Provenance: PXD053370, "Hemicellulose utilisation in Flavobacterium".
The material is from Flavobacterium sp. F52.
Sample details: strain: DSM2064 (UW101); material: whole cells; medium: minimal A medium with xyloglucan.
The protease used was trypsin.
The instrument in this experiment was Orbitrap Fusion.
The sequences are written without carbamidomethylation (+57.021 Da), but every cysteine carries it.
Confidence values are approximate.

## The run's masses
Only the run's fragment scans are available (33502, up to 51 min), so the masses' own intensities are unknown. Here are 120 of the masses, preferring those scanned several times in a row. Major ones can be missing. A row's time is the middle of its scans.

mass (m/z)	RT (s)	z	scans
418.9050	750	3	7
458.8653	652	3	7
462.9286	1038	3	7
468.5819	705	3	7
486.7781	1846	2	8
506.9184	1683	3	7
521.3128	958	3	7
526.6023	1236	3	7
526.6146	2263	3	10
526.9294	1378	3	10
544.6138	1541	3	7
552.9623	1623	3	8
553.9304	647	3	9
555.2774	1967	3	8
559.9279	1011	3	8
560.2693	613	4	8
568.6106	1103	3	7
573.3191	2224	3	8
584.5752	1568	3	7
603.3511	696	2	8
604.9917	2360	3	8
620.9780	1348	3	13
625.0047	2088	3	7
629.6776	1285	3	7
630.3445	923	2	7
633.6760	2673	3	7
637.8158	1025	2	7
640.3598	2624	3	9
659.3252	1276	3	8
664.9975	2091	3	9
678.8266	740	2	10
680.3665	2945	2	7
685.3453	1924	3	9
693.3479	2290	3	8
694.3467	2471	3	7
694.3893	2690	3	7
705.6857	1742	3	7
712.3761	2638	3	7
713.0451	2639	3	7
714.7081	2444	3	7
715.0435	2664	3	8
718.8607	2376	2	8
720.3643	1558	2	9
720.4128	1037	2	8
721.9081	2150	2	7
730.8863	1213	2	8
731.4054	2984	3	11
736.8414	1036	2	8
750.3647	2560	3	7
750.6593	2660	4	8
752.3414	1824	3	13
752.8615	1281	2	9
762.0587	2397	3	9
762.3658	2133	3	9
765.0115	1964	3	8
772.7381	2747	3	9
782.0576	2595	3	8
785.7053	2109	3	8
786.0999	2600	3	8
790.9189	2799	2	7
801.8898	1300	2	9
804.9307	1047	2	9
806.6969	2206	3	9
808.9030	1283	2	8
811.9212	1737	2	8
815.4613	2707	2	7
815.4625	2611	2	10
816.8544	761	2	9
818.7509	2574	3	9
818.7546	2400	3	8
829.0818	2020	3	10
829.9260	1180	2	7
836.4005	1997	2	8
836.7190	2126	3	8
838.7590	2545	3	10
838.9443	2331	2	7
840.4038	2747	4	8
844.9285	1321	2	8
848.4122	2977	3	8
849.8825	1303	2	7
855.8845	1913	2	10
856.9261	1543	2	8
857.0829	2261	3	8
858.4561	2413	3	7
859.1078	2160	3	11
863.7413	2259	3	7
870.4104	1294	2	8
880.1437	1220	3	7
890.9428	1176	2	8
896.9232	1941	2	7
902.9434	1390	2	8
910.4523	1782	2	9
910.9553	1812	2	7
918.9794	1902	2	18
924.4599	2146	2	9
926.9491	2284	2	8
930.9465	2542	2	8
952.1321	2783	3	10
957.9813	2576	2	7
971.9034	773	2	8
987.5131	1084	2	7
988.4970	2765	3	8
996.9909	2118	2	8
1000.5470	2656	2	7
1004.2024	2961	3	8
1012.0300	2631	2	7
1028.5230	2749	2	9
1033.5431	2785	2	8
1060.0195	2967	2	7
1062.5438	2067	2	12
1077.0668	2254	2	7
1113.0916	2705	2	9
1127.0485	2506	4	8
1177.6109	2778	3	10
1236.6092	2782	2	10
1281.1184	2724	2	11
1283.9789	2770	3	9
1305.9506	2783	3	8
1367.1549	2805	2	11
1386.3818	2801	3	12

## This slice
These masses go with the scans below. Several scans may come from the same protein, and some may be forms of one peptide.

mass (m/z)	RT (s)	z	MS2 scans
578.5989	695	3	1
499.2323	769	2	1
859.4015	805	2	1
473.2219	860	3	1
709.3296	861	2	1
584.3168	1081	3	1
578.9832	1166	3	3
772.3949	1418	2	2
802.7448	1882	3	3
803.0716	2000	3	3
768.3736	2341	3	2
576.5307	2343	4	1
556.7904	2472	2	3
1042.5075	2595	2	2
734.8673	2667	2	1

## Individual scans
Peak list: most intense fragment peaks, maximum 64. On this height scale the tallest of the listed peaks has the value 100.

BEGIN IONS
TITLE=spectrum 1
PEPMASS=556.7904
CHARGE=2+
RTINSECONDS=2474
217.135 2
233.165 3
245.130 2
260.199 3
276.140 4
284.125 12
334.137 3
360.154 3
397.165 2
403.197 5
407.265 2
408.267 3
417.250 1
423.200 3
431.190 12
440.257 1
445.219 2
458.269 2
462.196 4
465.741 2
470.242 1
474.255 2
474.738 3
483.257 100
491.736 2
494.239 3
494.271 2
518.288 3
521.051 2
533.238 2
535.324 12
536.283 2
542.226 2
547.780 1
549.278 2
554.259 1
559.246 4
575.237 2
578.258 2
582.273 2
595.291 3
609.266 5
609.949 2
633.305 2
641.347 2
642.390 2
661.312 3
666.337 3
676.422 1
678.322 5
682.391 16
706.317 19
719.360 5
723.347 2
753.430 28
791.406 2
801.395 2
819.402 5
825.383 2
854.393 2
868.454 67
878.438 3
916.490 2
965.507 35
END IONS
Top candidate: FPDAFQFIK (0.99)
From: Glycosyl-hydrolase 97 C-terminal, oligomerisation (SAMN02927916_0531, A0ABY0L7G3, Flavobacterium anhuiense)
Annotated peaks:
ion	m/z
y2	260.199
y3	407.265
y4	535.324
y5	682.391
y6	753.430
y7	868.454
y8	965.507
y8(2+)	483.257
b2	245.130
b3	360.154
b4	431.190
b5	578.258
b6	706.317
y8-18(2+)	474.255
a2	217.135
a4	403.197
a6	678.322
parent-18(2+)	547.780
internal PDA	284.125
internal DAF	334.137
internal FQF	423.200
internal DAFQ	462.196
internal AFQF	494.239
internal FQFI	536.283
internal PDAFQ	559.246

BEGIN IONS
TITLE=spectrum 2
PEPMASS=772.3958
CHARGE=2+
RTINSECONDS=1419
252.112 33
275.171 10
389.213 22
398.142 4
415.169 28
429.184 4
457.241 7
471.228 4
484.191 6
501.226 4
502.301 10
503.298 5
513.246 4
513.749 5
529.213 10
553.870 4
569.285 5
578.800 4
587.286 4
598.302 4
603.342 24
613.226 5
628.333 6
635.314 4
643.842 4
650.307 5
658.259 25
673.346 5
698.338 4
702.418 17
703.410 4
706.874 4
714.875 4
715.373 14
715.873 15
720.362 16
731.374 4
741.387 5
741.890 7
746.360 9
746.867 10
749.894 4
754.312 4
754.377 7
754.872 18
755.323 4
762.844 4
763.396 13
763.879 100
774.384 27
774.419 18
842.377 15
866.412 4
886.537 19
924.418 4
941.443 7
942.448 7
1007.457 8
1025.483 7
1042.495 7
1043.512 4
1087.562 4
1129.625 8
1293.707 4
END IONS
Top candidate: NHYNELAVTLNQK (0.99)
From: Glycosyl-hydrolase 97 C-terminal, oligomerisation (SAMN02927916_0531, A0ABY0L7G3, Flavobacterium anhuiense)
Annotated peaks:
ion	m/z
y2	275.171
y3	389.213
y4	502.301
y5	603.342
y6	702.418
y8	886.537
y10	1129.625
y12(2+)	715.373
b2	252.112
b3	415.169
b4	529.213
b5	658.259
b7	842.377
b8	941.443
b8(2+)	471.228
b9	1042.495
b11(2+)	635.314
b3-17	398.142
b6-17	754.312
b8-17	924.418
b9-17	1025.483
b10-18(2+)	569.285
parent-18(2+)	763.396
parent-17(2+)	763.879
internal TLNQ	457.241
y12(2+)+i	715.873
b8+i	942.448

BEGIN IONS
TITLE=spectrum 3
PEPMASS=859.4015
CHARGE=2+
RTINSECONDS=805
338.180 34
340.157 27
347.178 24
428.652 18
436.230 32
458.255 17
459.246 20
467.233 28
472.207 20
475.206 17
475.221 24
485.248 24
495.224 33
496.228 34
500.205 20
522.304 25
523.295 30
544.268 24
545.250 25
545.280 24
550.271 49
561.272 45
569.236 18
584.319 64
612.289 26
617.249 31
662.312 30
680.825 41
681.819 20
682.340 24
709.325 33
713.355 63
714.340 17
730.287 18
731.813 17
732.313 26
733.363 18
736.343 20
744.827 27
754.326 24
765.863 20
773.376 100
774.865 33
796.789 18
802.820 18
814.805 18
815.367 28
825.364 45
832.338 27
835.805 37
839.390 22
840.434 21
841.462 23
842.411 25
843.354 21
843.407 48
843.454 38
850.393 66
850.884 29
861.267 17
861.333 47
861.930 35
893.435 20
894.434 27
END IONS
Top candidate: GDKGHMQAPNHSPWR (0.99)
From: Glycosyl-hydrolase 97 C-terminal, oligomerisation (SAMN02927916_0531, A0ABY0L7G3, Flavobacterium anhuiense)
Annotated peaks:
ion	m/z
y3	458.255
y4	545.280
y5	682.340
y7	893.435
y10(2+)	612.289
y11(2+)	680.825
y12(2+)	709.325
y13(2+)	773.376
b5	495.224
b7	754.326
b8	825.364
b4-18	340.157
a5	467.233
parent-18(2+)	850.393
parent-17(2+)	850.884

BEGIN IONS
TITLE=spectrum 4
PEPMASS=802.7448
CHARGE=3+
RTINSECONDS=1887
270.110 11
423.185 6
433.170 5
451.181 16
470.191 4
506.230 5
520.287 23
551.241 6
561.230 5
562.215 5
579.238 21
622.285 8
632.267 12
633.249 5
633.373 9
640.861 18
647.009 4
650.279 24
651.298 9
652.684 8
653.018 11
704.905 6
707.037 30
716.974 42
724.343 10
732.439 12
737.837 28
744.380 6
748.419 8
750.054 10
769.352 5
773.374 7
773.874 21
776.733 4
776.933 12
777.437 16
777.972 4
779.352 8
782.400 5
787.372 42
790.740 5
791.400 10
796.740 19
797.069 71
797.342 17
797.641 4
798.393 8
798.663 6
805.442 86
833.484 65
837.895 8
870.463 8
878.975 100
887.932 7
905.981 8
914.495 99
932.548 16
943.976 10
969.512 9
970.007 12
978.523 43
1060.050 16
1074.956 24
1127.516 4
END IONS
Top candidate: GTEYQAFGGSKPNHVTVLPFTR (0.99)
From: Glycosyl-hydrolase 97 C-terminal, oligomerisation (SAMN02927916_0531, A0ABY0L7G3, Flavobacterium anhuiense)
Annotated peaks:
ion	m/z
y4	520.287
y5	633.373
y6	732.439
y7	833.484
y8	932.548
y11(2+)	640.861
y12(2+)	704.905
y13(2+)	748.419
y14(2+)	776.933
y15(2+)	805.442
y16(2+)	878.975
y17(2+)	914.495
y18(2+)	978.523
y19(2+)	1060.050
y19(3+)	707.037
y20(3+)	750.054
b4	451.181
b5	579.238
b6	650.279
b7	797.342
b14(2+)	737.837
b15(2+)	787.372
b16(2+)	837.895
b18(2+)	943.976
y16-17(2+)	870.463
y17-17(2+)	905.981
y18-18(2+)	969.512
y18-17(2+)	970.007
b3-18	270.110
b4-18	433.170
b5-18	561.230
b5-17	562.215
b6-18	632.267
b6-17	633.249
a4	423.185
a5	551.241
a6	622.285
a7	769.352
parent-18(3+)	796.740
parent-17(3+)	797.069
y14(2+)+i	777.437

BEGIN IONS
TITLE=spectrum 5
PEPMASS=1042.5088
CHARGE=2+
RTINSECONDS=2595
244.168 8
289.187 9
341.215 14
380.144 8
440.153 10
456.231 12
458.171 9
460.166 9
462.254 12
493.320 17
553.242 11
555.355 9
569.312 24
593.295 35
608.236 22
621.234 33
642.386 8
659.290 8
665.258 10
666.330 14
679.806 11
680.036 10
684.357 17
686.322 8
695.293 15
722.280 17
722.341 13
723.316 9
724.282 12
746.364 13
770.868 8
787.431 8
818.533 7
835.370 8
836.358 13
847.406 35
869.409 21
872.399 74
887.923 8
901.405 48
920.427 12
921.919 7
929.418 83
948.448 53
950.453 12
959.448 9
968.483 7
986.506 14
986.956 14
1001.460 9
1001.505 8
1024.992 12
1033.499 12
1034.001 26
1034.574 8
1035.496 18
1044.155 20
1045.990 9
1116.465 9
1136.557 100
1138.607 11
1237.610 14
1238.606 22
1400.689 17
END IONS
Top candidate: LIGGPMDYTPGIFEMDISK (0.99)
From: Glycosyl-hydrolase 97 C-terminal, oligomerisation (SAMN02927916_0531, A0ABY0L7G3, Flavobacterium anhuiense)
Annotated peaks:
ion	m/z
y4	462.254
y5	593.295
y6	722.341
y7	869.409
y10	1136.557
y11	1237.610
y12	1400.689
y15(2+)	872.399
y17(2+)	929.418
b4	341.215
b6	569.312
b8	847.406
b9	948.448
y17-18(2+)	920.427
b7-18	666.330
parent-18(2+)	1033.499
parent-17(2+)	1034.001
internal DYT	380.144
internal PMDYT	608.236

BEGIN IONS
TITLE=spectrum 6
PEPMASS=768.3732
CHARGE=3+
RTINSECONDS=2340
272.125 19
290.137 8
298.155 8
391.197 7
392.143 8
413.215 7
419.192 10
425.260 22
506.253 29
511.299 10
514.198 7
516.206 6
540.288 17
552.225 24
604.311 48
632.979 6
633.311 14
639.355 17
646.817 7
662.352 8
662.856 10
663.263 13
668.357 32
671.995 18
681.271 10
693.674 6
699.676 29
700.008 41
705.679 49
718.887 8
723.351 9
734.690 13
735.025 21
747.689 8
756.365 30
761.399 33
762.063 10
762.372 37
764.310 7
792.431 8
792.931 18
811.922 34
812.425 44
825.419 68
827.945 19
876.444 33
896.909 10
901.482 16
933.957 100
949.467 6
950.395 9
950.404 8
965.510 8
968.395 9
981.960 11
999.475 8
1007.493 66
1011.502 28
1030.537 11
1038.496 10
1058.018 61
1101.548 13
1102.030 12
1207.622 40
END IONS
Top candidate: TSTFDETWKPVWGEVDHIR (0.99)
From: Glycosyl-hydrolase 97 C-terminal, oligomerisation (SAMN02927916_0531, A0ABY0L7G3, Flavobacterium anhuiense)
Annotated peaks:
ion	m/z
y3	425.260
y4	540.288
y5	639.355
y7	825.419
y7(2+)	413.215
y8	1011.502
y8(2+)	506.253
y10	1207.622
y10(2+)	604.311
y11(2+)	668.357
y12(2+)	761.399
y13(2+)	811.922
y14(2+)	876.444
y15(2+)	933.957
y16(2+)	1007.493
y16(3+)	671.995
y17(2+)	1058.018
y17(3+)	705.679
y18(3+)	734.690
b3	290.137
b5	552.225
b6	681.271
b8	968.395
b11(2+)	646.817
b3-18	272.125
b4-18	419.192
b6-18	663.263
b7-18	764.310
b8-18	950.395
parent-18(3+)	762.372
internal FDE	392.143
internal WKPV	511.299
y18(3+)+i	735.025
y13(2+)+i	812.425

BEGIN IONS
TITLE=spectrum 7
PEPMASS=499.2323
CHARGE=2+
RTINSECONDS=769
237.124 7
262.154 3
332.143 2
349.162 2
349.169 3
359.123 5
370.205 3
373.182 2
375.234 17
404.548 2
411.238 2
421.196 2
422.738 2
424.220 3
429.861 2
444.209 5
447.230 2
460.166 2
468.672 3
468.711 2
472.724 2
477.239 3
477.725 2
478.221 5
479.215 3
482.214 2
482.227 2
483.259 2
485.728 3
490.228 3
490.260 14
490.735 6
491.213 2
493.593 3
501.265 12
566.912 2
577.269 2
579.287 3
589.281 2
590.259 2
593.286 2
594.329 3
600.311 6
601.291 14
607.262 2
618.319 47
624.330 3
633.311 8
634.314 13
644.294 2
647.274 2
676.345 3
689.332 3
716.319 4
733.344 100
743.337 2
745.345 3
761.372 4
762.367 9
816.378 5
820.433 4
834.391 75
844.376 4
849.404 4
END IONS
Top candidate: YTDQDISR (0.99)
Annotated peaks:
ion	m/z
y2	262.154
y3	375.234
y4	490.260
y5	618.319
y6	733.344
y7	834.391
y5-18	600.311
y5-17	601.291
y6-17	716.319
y7-18	816.378
a2	237.124
parent-18(2+)	490.228
internal QDIS	444.209
internal TDQD	460.166

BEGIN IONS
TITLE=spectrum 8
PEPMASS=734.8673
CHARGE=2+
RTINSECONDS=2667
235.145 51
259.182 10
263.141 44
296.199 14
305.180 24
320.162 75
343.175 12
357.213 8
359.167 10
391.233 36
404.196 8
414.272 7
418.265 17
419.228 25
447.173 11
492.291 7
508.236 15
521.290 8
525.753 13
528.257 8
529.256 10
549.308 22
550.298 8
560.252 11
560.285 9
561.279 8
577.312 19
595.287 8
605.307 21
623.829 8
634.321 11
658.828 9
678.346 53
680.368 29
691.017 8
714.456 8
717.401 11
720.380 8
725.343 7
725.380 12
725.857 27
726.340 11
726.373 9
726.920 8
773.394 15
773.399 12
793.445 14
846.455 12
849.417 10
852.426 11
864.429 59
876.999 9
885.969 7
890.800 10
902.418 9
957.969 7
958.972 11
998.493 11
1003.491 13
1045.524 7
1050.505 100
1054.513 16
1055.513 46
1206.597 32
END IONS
Top candidate: YVGVWWEMITGK (0.99)
From: Glycosyl-hydrolase 97 C-terminal, oligomerisation (SAMN02927916_0531, A0ABY0L7G3, Flavobacterium anhuiense)
Annotated peaks:
ion	m/z
y3	305.180
y4	418.265
y5	549.308
y6	678.346
y7	864.429
y8	1050.505
y8(2+)	525.753
y10	1206.597
b2	263.141
b3	320.162
b4	419.228
b5	605.307
y10-17(2+)	595.287
b7-18	902.418
a2	235.145
a4	391.233
a5	577.312
parent-18(2+)	725.857
internal GVW	343.175
internal GVWW	529.256
internal WEMI	560.252

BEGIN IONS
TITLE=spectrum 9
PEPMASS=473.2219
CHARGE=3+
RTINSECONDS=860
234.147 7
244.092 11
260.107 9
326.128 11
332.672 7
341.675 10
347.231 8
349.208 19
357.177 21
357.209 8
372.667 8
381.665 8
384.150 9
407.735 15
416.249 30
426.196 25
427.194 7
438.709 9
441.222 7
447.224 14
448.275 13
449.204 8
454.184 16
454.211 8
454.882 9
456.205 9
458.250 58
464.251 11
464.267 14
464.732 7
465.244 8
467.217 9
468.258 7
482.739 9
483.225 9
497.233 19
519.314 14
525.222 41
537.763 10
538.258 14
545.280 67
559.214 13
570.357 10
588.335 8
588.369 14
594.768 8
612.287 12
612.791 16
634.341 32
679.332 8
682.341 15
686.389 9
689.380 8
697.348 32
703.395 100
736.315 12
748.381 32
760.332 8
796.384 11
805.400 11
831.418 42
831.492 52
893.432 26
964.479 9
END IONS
Against scan 3, the neutral mass is about 300.14 Da lighter. Shared peaks include that scan's y3, y4, y5, y7 and y10(2+). Moved by the same mass: scan 3's b7 to 454.184 (b4 here), b8 to 525.222 (b5 here).
Top candidate: GHMQAPNHSPWR (0.99)
From: Glycosyl-hydrolase 97 C-terminal, oligomerisation (SAMN02927916_0531, A0ABY0L7G3, Flavobacterium anhuiense)
Annotated peaks:
ion	m/z
y3	458.250
y4	545.280
y5	682.341
y5(2+)	341.675
y6	796.384
y7	893.432
y7(2+)	447.224
y8	964.479
y8(2+)	482.739
y10(2+)	612.287
y11(3+)	454.211
b3	326.128
b4	454.184
b5	525.222
b7	736.315
y3-17	441.222
y5-18(2+)	332.672
y7-17(2+)	438.709
y9-18(2+)	537.763
y9-17(2+)	538.258
parent-18(3+)	467.217
y10(2+)+i	612.791

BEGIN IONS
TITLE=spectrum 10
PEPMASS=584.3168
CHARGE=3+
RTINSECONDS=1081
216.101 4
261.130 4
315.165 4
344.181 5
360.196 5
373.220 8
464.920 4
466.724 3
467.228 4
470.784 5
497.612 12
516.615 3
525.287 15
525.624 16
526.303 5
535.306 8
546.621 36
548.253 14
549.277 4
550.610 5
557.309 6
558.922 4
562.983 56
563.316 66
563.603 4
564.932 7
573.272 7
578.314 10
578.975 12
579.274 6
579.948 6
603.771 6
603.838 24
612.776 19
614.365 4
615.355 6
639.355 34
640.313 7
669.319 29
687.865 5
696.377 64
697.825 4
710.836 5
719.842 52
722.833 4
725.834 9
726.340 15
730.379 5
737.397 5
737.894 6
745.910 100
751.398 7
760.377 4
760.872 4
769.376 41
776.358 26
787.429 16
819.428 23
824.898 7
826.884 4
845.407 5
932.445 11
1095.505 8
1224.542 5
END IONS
Top candidate: IM(ox)VNAHEAVRPTGIAR (0.99)
From: Glycosyl-hydrolase 97 C-terminal, oligomerisation (SAMN02927916_0531, A0ABY0L7G3, Flavobacterium anhuiense)
Annotated peaks:
ion	m/z
y6	614.365
y9(2+)	470.784
y10(2+)	535.306
y11(2+)	603.838
y12(2+)	639.355
y13(2+)	696.377
y14(2+)	745.910
y14(3+)	497.612
y15(2+)	819.428
y15(3+)	546.621
b2	261.130
b3	360.196
y10-18(2+)	526.303
y13-17(2+)	687.865
y14-17(2+)	737.397
y15-64(2+)	787.429
parent-64(3+)	562.983
parent-18(3+)	578.314
parent-64(3+)+i	563.316
y14-17(2+)+i	737.894
Apparently also in the isolation window: SQVTLEYSDDNKPTR (3+, m/z 584.95): b3 315.165, y3 373.220, y5 615.355, y6 730.379, y7 845.407, y8 932.445, y9 1095.505, y10 1224.542

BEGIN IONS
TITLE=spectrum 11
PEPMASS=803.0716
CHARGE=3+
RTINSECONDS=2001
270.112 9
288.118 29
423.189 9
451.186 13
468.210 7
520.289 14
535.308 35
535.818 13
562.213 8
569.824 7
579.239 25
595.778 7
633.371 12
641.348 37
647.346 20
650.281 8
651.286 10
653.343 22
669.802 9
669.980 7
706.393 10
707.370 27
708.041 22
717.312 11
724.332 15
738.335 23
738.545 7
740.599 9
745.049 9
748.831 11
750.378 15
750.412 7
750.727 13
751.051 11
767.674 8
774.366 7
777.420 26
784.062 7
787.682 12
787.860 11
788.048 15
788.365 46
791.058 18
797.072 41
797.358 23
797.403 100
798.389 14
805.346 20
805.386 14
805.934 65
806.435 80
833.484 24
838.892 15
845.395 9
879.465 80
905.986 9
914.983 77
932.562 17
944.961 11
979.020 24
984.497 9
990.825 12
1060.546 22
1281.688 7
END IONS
Relative to scan 4, this peptide measures about 0.98 Da heavier. Recurring here: that scan's b4, b5, b6, b7, y4, y5, y7 and y8. Shifted by that mass, divided by the ion's charge: that scan's b14(2+) to 738.335, b15(2+) to 787.860, y11(2+) to 641.348, y14(2+) to 777.420, y15(2+) to 805.934.
Top candidate: GTEYQAFGGSKPN(deam)HVTVLPFTR (0.95)
From: Glycosyl-hydrolase 97 C-terminal, oligomerisation (SAMN02927916_0531, A0ABY0L7G3, Flavobacterium anhuiense)
Annotated peaks:
ion	m/z
y4	520.289
y5	633.371
y7	833.484
y8	932.562
y9(2+)	535.308
y11	1281.688
y11(2+)	641.348
y14(2+)	777.420
y15(2+)	805.934
y16(2+)	879.465
y17(2+)	914.983
y18(2+)	979.020
y19(2+)	1060.546
y19(3+)	707.370
y20(3+)	750.378
y21(3+)	784.062
b3	288.118
b4	451.186
b5	579.239
b6	650.281
b7	797.358
b13(2+)	669.802
b14(2+)	738.335
b15(2+)	787.860
y17-18(2+)	905.986
b3-18	270.112
b5-17	562.213
b19-17(2+)	984.497
a4	423.189
parent-18(3+)	797.072
parent-17(3+)	797.403
y15(2+)+i	806.435

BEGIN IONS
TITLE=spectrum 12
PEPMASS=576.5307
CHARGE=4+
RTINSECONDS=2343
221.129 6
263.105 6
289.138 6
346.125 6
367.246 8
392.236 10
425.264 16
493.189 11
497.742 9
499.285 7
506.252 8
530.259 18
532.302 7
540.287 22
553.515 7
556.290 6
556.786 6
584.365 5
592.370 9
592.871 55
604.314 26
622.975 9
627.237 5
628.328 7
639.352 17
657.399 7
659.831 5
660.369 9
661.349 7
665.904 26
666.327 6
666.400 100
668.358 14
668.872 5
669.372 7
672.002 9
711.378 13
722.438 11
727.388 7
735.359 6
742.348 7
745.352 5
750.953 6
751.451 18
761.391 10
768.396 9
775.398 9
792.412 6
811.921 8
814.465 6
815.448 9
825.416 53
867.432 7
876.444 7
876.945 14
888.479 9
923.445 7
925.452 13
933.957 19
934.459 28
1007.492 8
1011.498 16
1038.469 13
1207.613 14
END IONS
Same neutral mass as scan 6, in a different charge state and at about the same time. Recurring here: that scan's y10(2+), y11(2+), y12(2+), y13(2+), y14(2+), y15(2+), y16(2+) and y16(3+).
Top candidate: TSTFDETWKPVWGEVDHIR (0.99)
From: Glycosyl-hydrolase 97 C-terminal, oligomerisation (SAMN02927916_0531, A0ABY0L7G3, Flavobacterium anhuiense)
Annotated peaks:
ion	m/z
y3	425.264
y4	540.287
y5	639.352
y6	768.396
y7	825.416
y8	1011.498
y8(2+)	506.252
y10	1207.613
y10(2+)	604.314
y11(2+)	668.358
y12(2+)	761.391
y13(2+)	811.921
y14(2+)	876.444
y15(2+)	933.957
y15(3+)	622.975
y16(2+)	1007.492
y16(3+)	672.002
y8-17(2+)	497.742
y14-18(2+)	867.432
y15-17(2+)	925.452
internal DET	346.125
internal TFDE	493.189
y14(2+)+i	876.945
y15(2+)+i	934.459

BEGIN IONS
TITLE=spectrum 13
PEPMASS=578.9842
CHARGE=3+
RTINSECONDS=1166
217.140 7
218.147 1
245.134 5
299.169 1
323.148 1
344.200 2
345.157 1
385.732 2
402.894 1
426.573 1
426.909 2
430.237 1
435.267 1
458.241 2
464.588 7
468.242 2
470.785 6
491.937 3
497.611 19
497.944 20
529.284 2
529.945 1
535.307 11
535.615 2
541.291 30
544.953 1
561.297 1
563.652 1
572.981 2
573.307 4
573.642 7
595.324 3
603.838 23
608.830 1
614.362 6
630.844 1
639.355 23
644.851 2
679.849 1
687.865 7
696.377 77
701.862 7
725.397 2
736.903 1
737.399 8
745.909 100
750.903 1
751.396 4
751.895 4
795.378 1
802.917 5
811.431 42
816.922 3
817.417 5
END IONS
Compared with scan 10, the neutral mass is about 16.00 Da lighter. Recurring here: scan 10's y6, y9(2+), y10(2+), y11(2+), y12(2+), y13(2+), y14(2+) and y14(3+). Moved by the same mass, divided by the ion's charge: scan 10's b2 to 245.134, b3 to 344.200, y15(2+) to 811.431, y15(3+) to 541.291.
Top candidate: IMVNAHEAVRPTGIAR (0.99)
From: Glycosyl-hydrolase 97 C-terminal, oligomerisation (SAMN02927916_0531, A0ABY0L7G3, Flavobacterium anhuiense)
Annotated peaks:
ion	m/z
y6	614.362
y7(2+)	385.732
y8(2+)	435.267
y9(2+)	470.785
y10(2+)	535.307
y11(2+)	603.838
y12(2+)	639.355
y13(2+)	696.377
y13(3+)	464.588
y14(2+)	745.909
y14(3+)	497.611
y15(2+)	811.431
y15(3+)	541.291
b2	245.134
b3	344.200
b4	458.241
b5	529.284
b7	795.378
b10(2+)	561.297
y6-17(2+)	299.169
y11-17(2+)	595.324
y12-17(2+)	630.844
y13-17(2+)	687.865
y14-18(2+)	736.903
y14-17(2+)	737.399
y15-17(2+)	802.917
b13-18(2+)	679.849
a2	217.140
parent-18(3+)	572.981
parent-17(3+)	573.307
internal NAH	323.148
internal MVN	345.157
y14(3+)+i	497.944
parent-17(3+)+i	573.642

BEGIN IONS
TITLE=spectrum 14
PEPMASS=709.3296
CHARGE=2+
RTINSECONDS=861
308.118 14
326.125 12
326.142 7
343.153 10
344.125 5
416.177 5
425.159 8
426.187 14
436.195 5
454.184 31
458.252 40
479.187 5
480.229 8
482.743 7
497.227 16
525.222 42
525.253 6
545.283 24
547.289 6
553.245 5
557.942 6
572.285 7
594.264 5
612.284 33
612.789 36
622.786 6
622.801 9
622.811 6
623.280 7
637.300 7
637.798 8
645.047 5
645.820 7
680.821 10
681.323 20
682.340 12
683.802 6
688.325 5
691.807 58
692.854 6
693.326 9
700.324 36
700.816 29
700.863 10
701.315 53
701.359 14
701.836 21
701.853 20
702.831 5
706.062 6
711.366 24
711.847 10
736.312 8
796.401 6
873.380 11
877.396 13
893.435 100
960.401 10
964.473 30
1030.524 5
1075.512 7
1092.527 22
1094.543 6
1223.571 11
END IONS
Same neutral mass as scan 9, in a different charge state and at about the same time. The peaks in common include scan 9's y3, y4, y5, y6, y7, y8, y8(2+) and y10(2+).
Top candidate: GHMQAPNHSPWR (0.99)
From: Glycosyl-hydrolase 97 C-terminal, oligomerisation (SAMN02927916_0531, A0ABY0L7G3, Flavobacterium anhuiense)
Annotated peaks:
ion	m/z
y3	458.252
y4	545.283
y5	682.340
y6	796.401
y7	893.435
y8	964.473
y8(2+)	482.743
y9	1092.527
y10	1223.571
y10(2+)	612.284
y11(2+)	680.821
b3	326.125
b4	454.184
b5	525.222
b7	736.312
b8	873.380
b9	960.401
y9-17	1075.512
b3-18	308.118
a5	497.227
parent-18(2+)	700.324
parent-17(2+)	700.816
internal PNHS	436.195
y10(2+)+i	612.789

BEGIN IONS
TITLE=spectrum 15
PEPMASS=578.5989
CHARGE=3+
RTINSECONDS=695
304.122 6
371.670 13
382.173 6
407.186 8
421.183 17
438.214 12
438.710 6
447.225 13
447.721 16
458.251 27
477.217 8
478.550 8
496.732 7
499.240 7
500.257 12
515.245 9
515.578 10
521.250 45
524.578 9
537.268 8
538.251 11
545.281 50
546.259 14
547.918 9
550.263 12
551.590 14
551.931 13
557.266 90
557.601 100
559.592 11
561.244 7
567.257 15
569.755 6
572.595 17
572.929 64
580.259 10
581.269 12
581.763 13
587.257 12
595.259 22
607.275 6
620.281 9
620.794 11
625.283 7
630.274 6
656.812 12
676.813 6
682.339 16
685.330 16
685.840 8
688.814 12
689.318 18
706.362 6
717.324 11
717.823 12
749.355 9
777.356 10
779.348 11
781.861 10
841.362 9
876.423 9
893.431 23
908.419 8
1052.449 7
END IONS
Compared with scan 3, the neutral mass is about 15.99 Da heavier. Shared peaks include that scan's y3, y4, y5 and y7. Moved by the same mass, divided by the ion's charge: that scan's b8 to 841.362, y10(2+) to 620.281, y11(2+) to 688.814, y12(2+) to 717.324.
Top candidate: GDKGHM(ox)QAPNHSPWR (0.99)
From: Glycosyl-hydrolase 97 C-terminal, oligomerisation (SAMN02927916_0531, A0ABY0L7G3, Flavobacterium anhuiense)
Annotated peaks:
ion	m/z
y3	458.251
y4	545.281
y5	682.339
y7	893.431
y7(2+)	447.225
y10(2+)	620.281
y11(2+)	688.814
y12(2+)	717.324
y12(3+)	478.550
y13(3+)	521.250
y14(3+)	559.592
b8	841.362
b8(2+)	421.183
b10	1052.449
b11(2+)	595.259
y6-17	779.348
y7-18(2+)	438.214
y7-17(2+)	438.710
y9-17(2+)	538.251
y11-64(2+)	656.812
y12-64(2+)	685.330
b5-18	477.217
b8-64	777.356
parent-64(3+)	557.266
parent-18(3+)	572.595
parent-17(3+)	572.929
parent-64(3+)+i	557.601
y11(2+)+i	689.318
y12(2+)+i	717.823

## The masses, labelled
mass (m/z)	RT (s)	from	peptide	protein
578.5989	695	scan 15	GDKGHM(ox)QAPNHSPWR	Glycosyl-hydrolase 97 C-terminal, oligomerisation (A0ABY0L7G3)
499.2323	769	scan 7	YTDQDISR	-
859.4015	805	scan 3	GDKGHMQAPNHSPWR	Glycosyl-hydrolase 97 C-terminal, oligomerisation (A0ABY0L7G3)
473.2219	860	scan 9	GHMQAPNHSPWR	Glycosyl-hydrolase 97 C-terminal, oligomerisation (A0ABY0L7G3)
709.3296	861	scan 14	GHMQAPNHSPWR	Glycosyl-hydrolase 97 C-terminal, oligomerisation (A0ABY0L7G3)
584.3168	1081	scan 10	IM(ox)VNAHEAVRPTGIAR	Glycosyl-hydrolase 97 C-terminal, oligomerisation (A0ABY0L7G3)
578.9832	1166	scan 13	IMVNAHEAVRPTGIAR	Glycosyl-hydrolase 97 C-terminal, oligomerisation (A0ABY0L7G3)
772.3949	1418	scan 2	NHYNELAVTLNQK	Glycosyl-hydrolase 97 C-terminal, oligomerisation (A0ABY0L7G3)
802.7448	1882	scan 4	GTEYQAFGGSKPNHVTVLPFTR	Glycosyl-hydrolase 97 C-terminal, oligomerisation (A0ABY0L7G3)
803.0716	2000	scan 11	GTEYQAFGGSKPN(deam)HVTVLPFTR	Glycosyl-hydrolase 97 C-terminal, oligomerisation (A0ABY0L7G3)
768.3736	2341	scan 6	TSTFDETWKPVWGEVDHIR	Glycosyl-hydrolase 97 C-terminal, oligomerisation (A0ABY0L7G3)
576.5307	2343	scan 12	TSTFDETWKPVWGEVDHIR	Glycosyl-hydrolase 97 C-terminal, oligomerisation (A0ABY0L7G3)
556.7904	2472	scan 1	FPDAFQFIK	Glycosyl-hydrolase 97 C-terminal, oligomerisation (A0ABY0L7G3)
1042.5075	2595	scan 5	LIGGPMDYTPGIFEMDISK	Glycosyl-hydrolase 97 C-terminal, oligomerisation (A0ABY0L7G3)
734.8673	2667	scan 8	YVGVWWEMITGK	Glycosyl-hydrolase 97 C-terminal, oligomerisation (A0ABY0L7G3)

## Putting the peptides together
- Scans 1, 2, 3, 4, 5, 6, 8, 9, 10, 11, 12, 13, 14 and 15: 9 peptides of Glycosyl-hydrolase 97 C-terminal, oligomerisation (SAMN02927916_0531, A0ABY0L7G3, Flavobacterium anhuiense). These scans cover residues 81-112, 253-267, 304-315, 479-494, 507-547 and 587-595 of its 704 residues.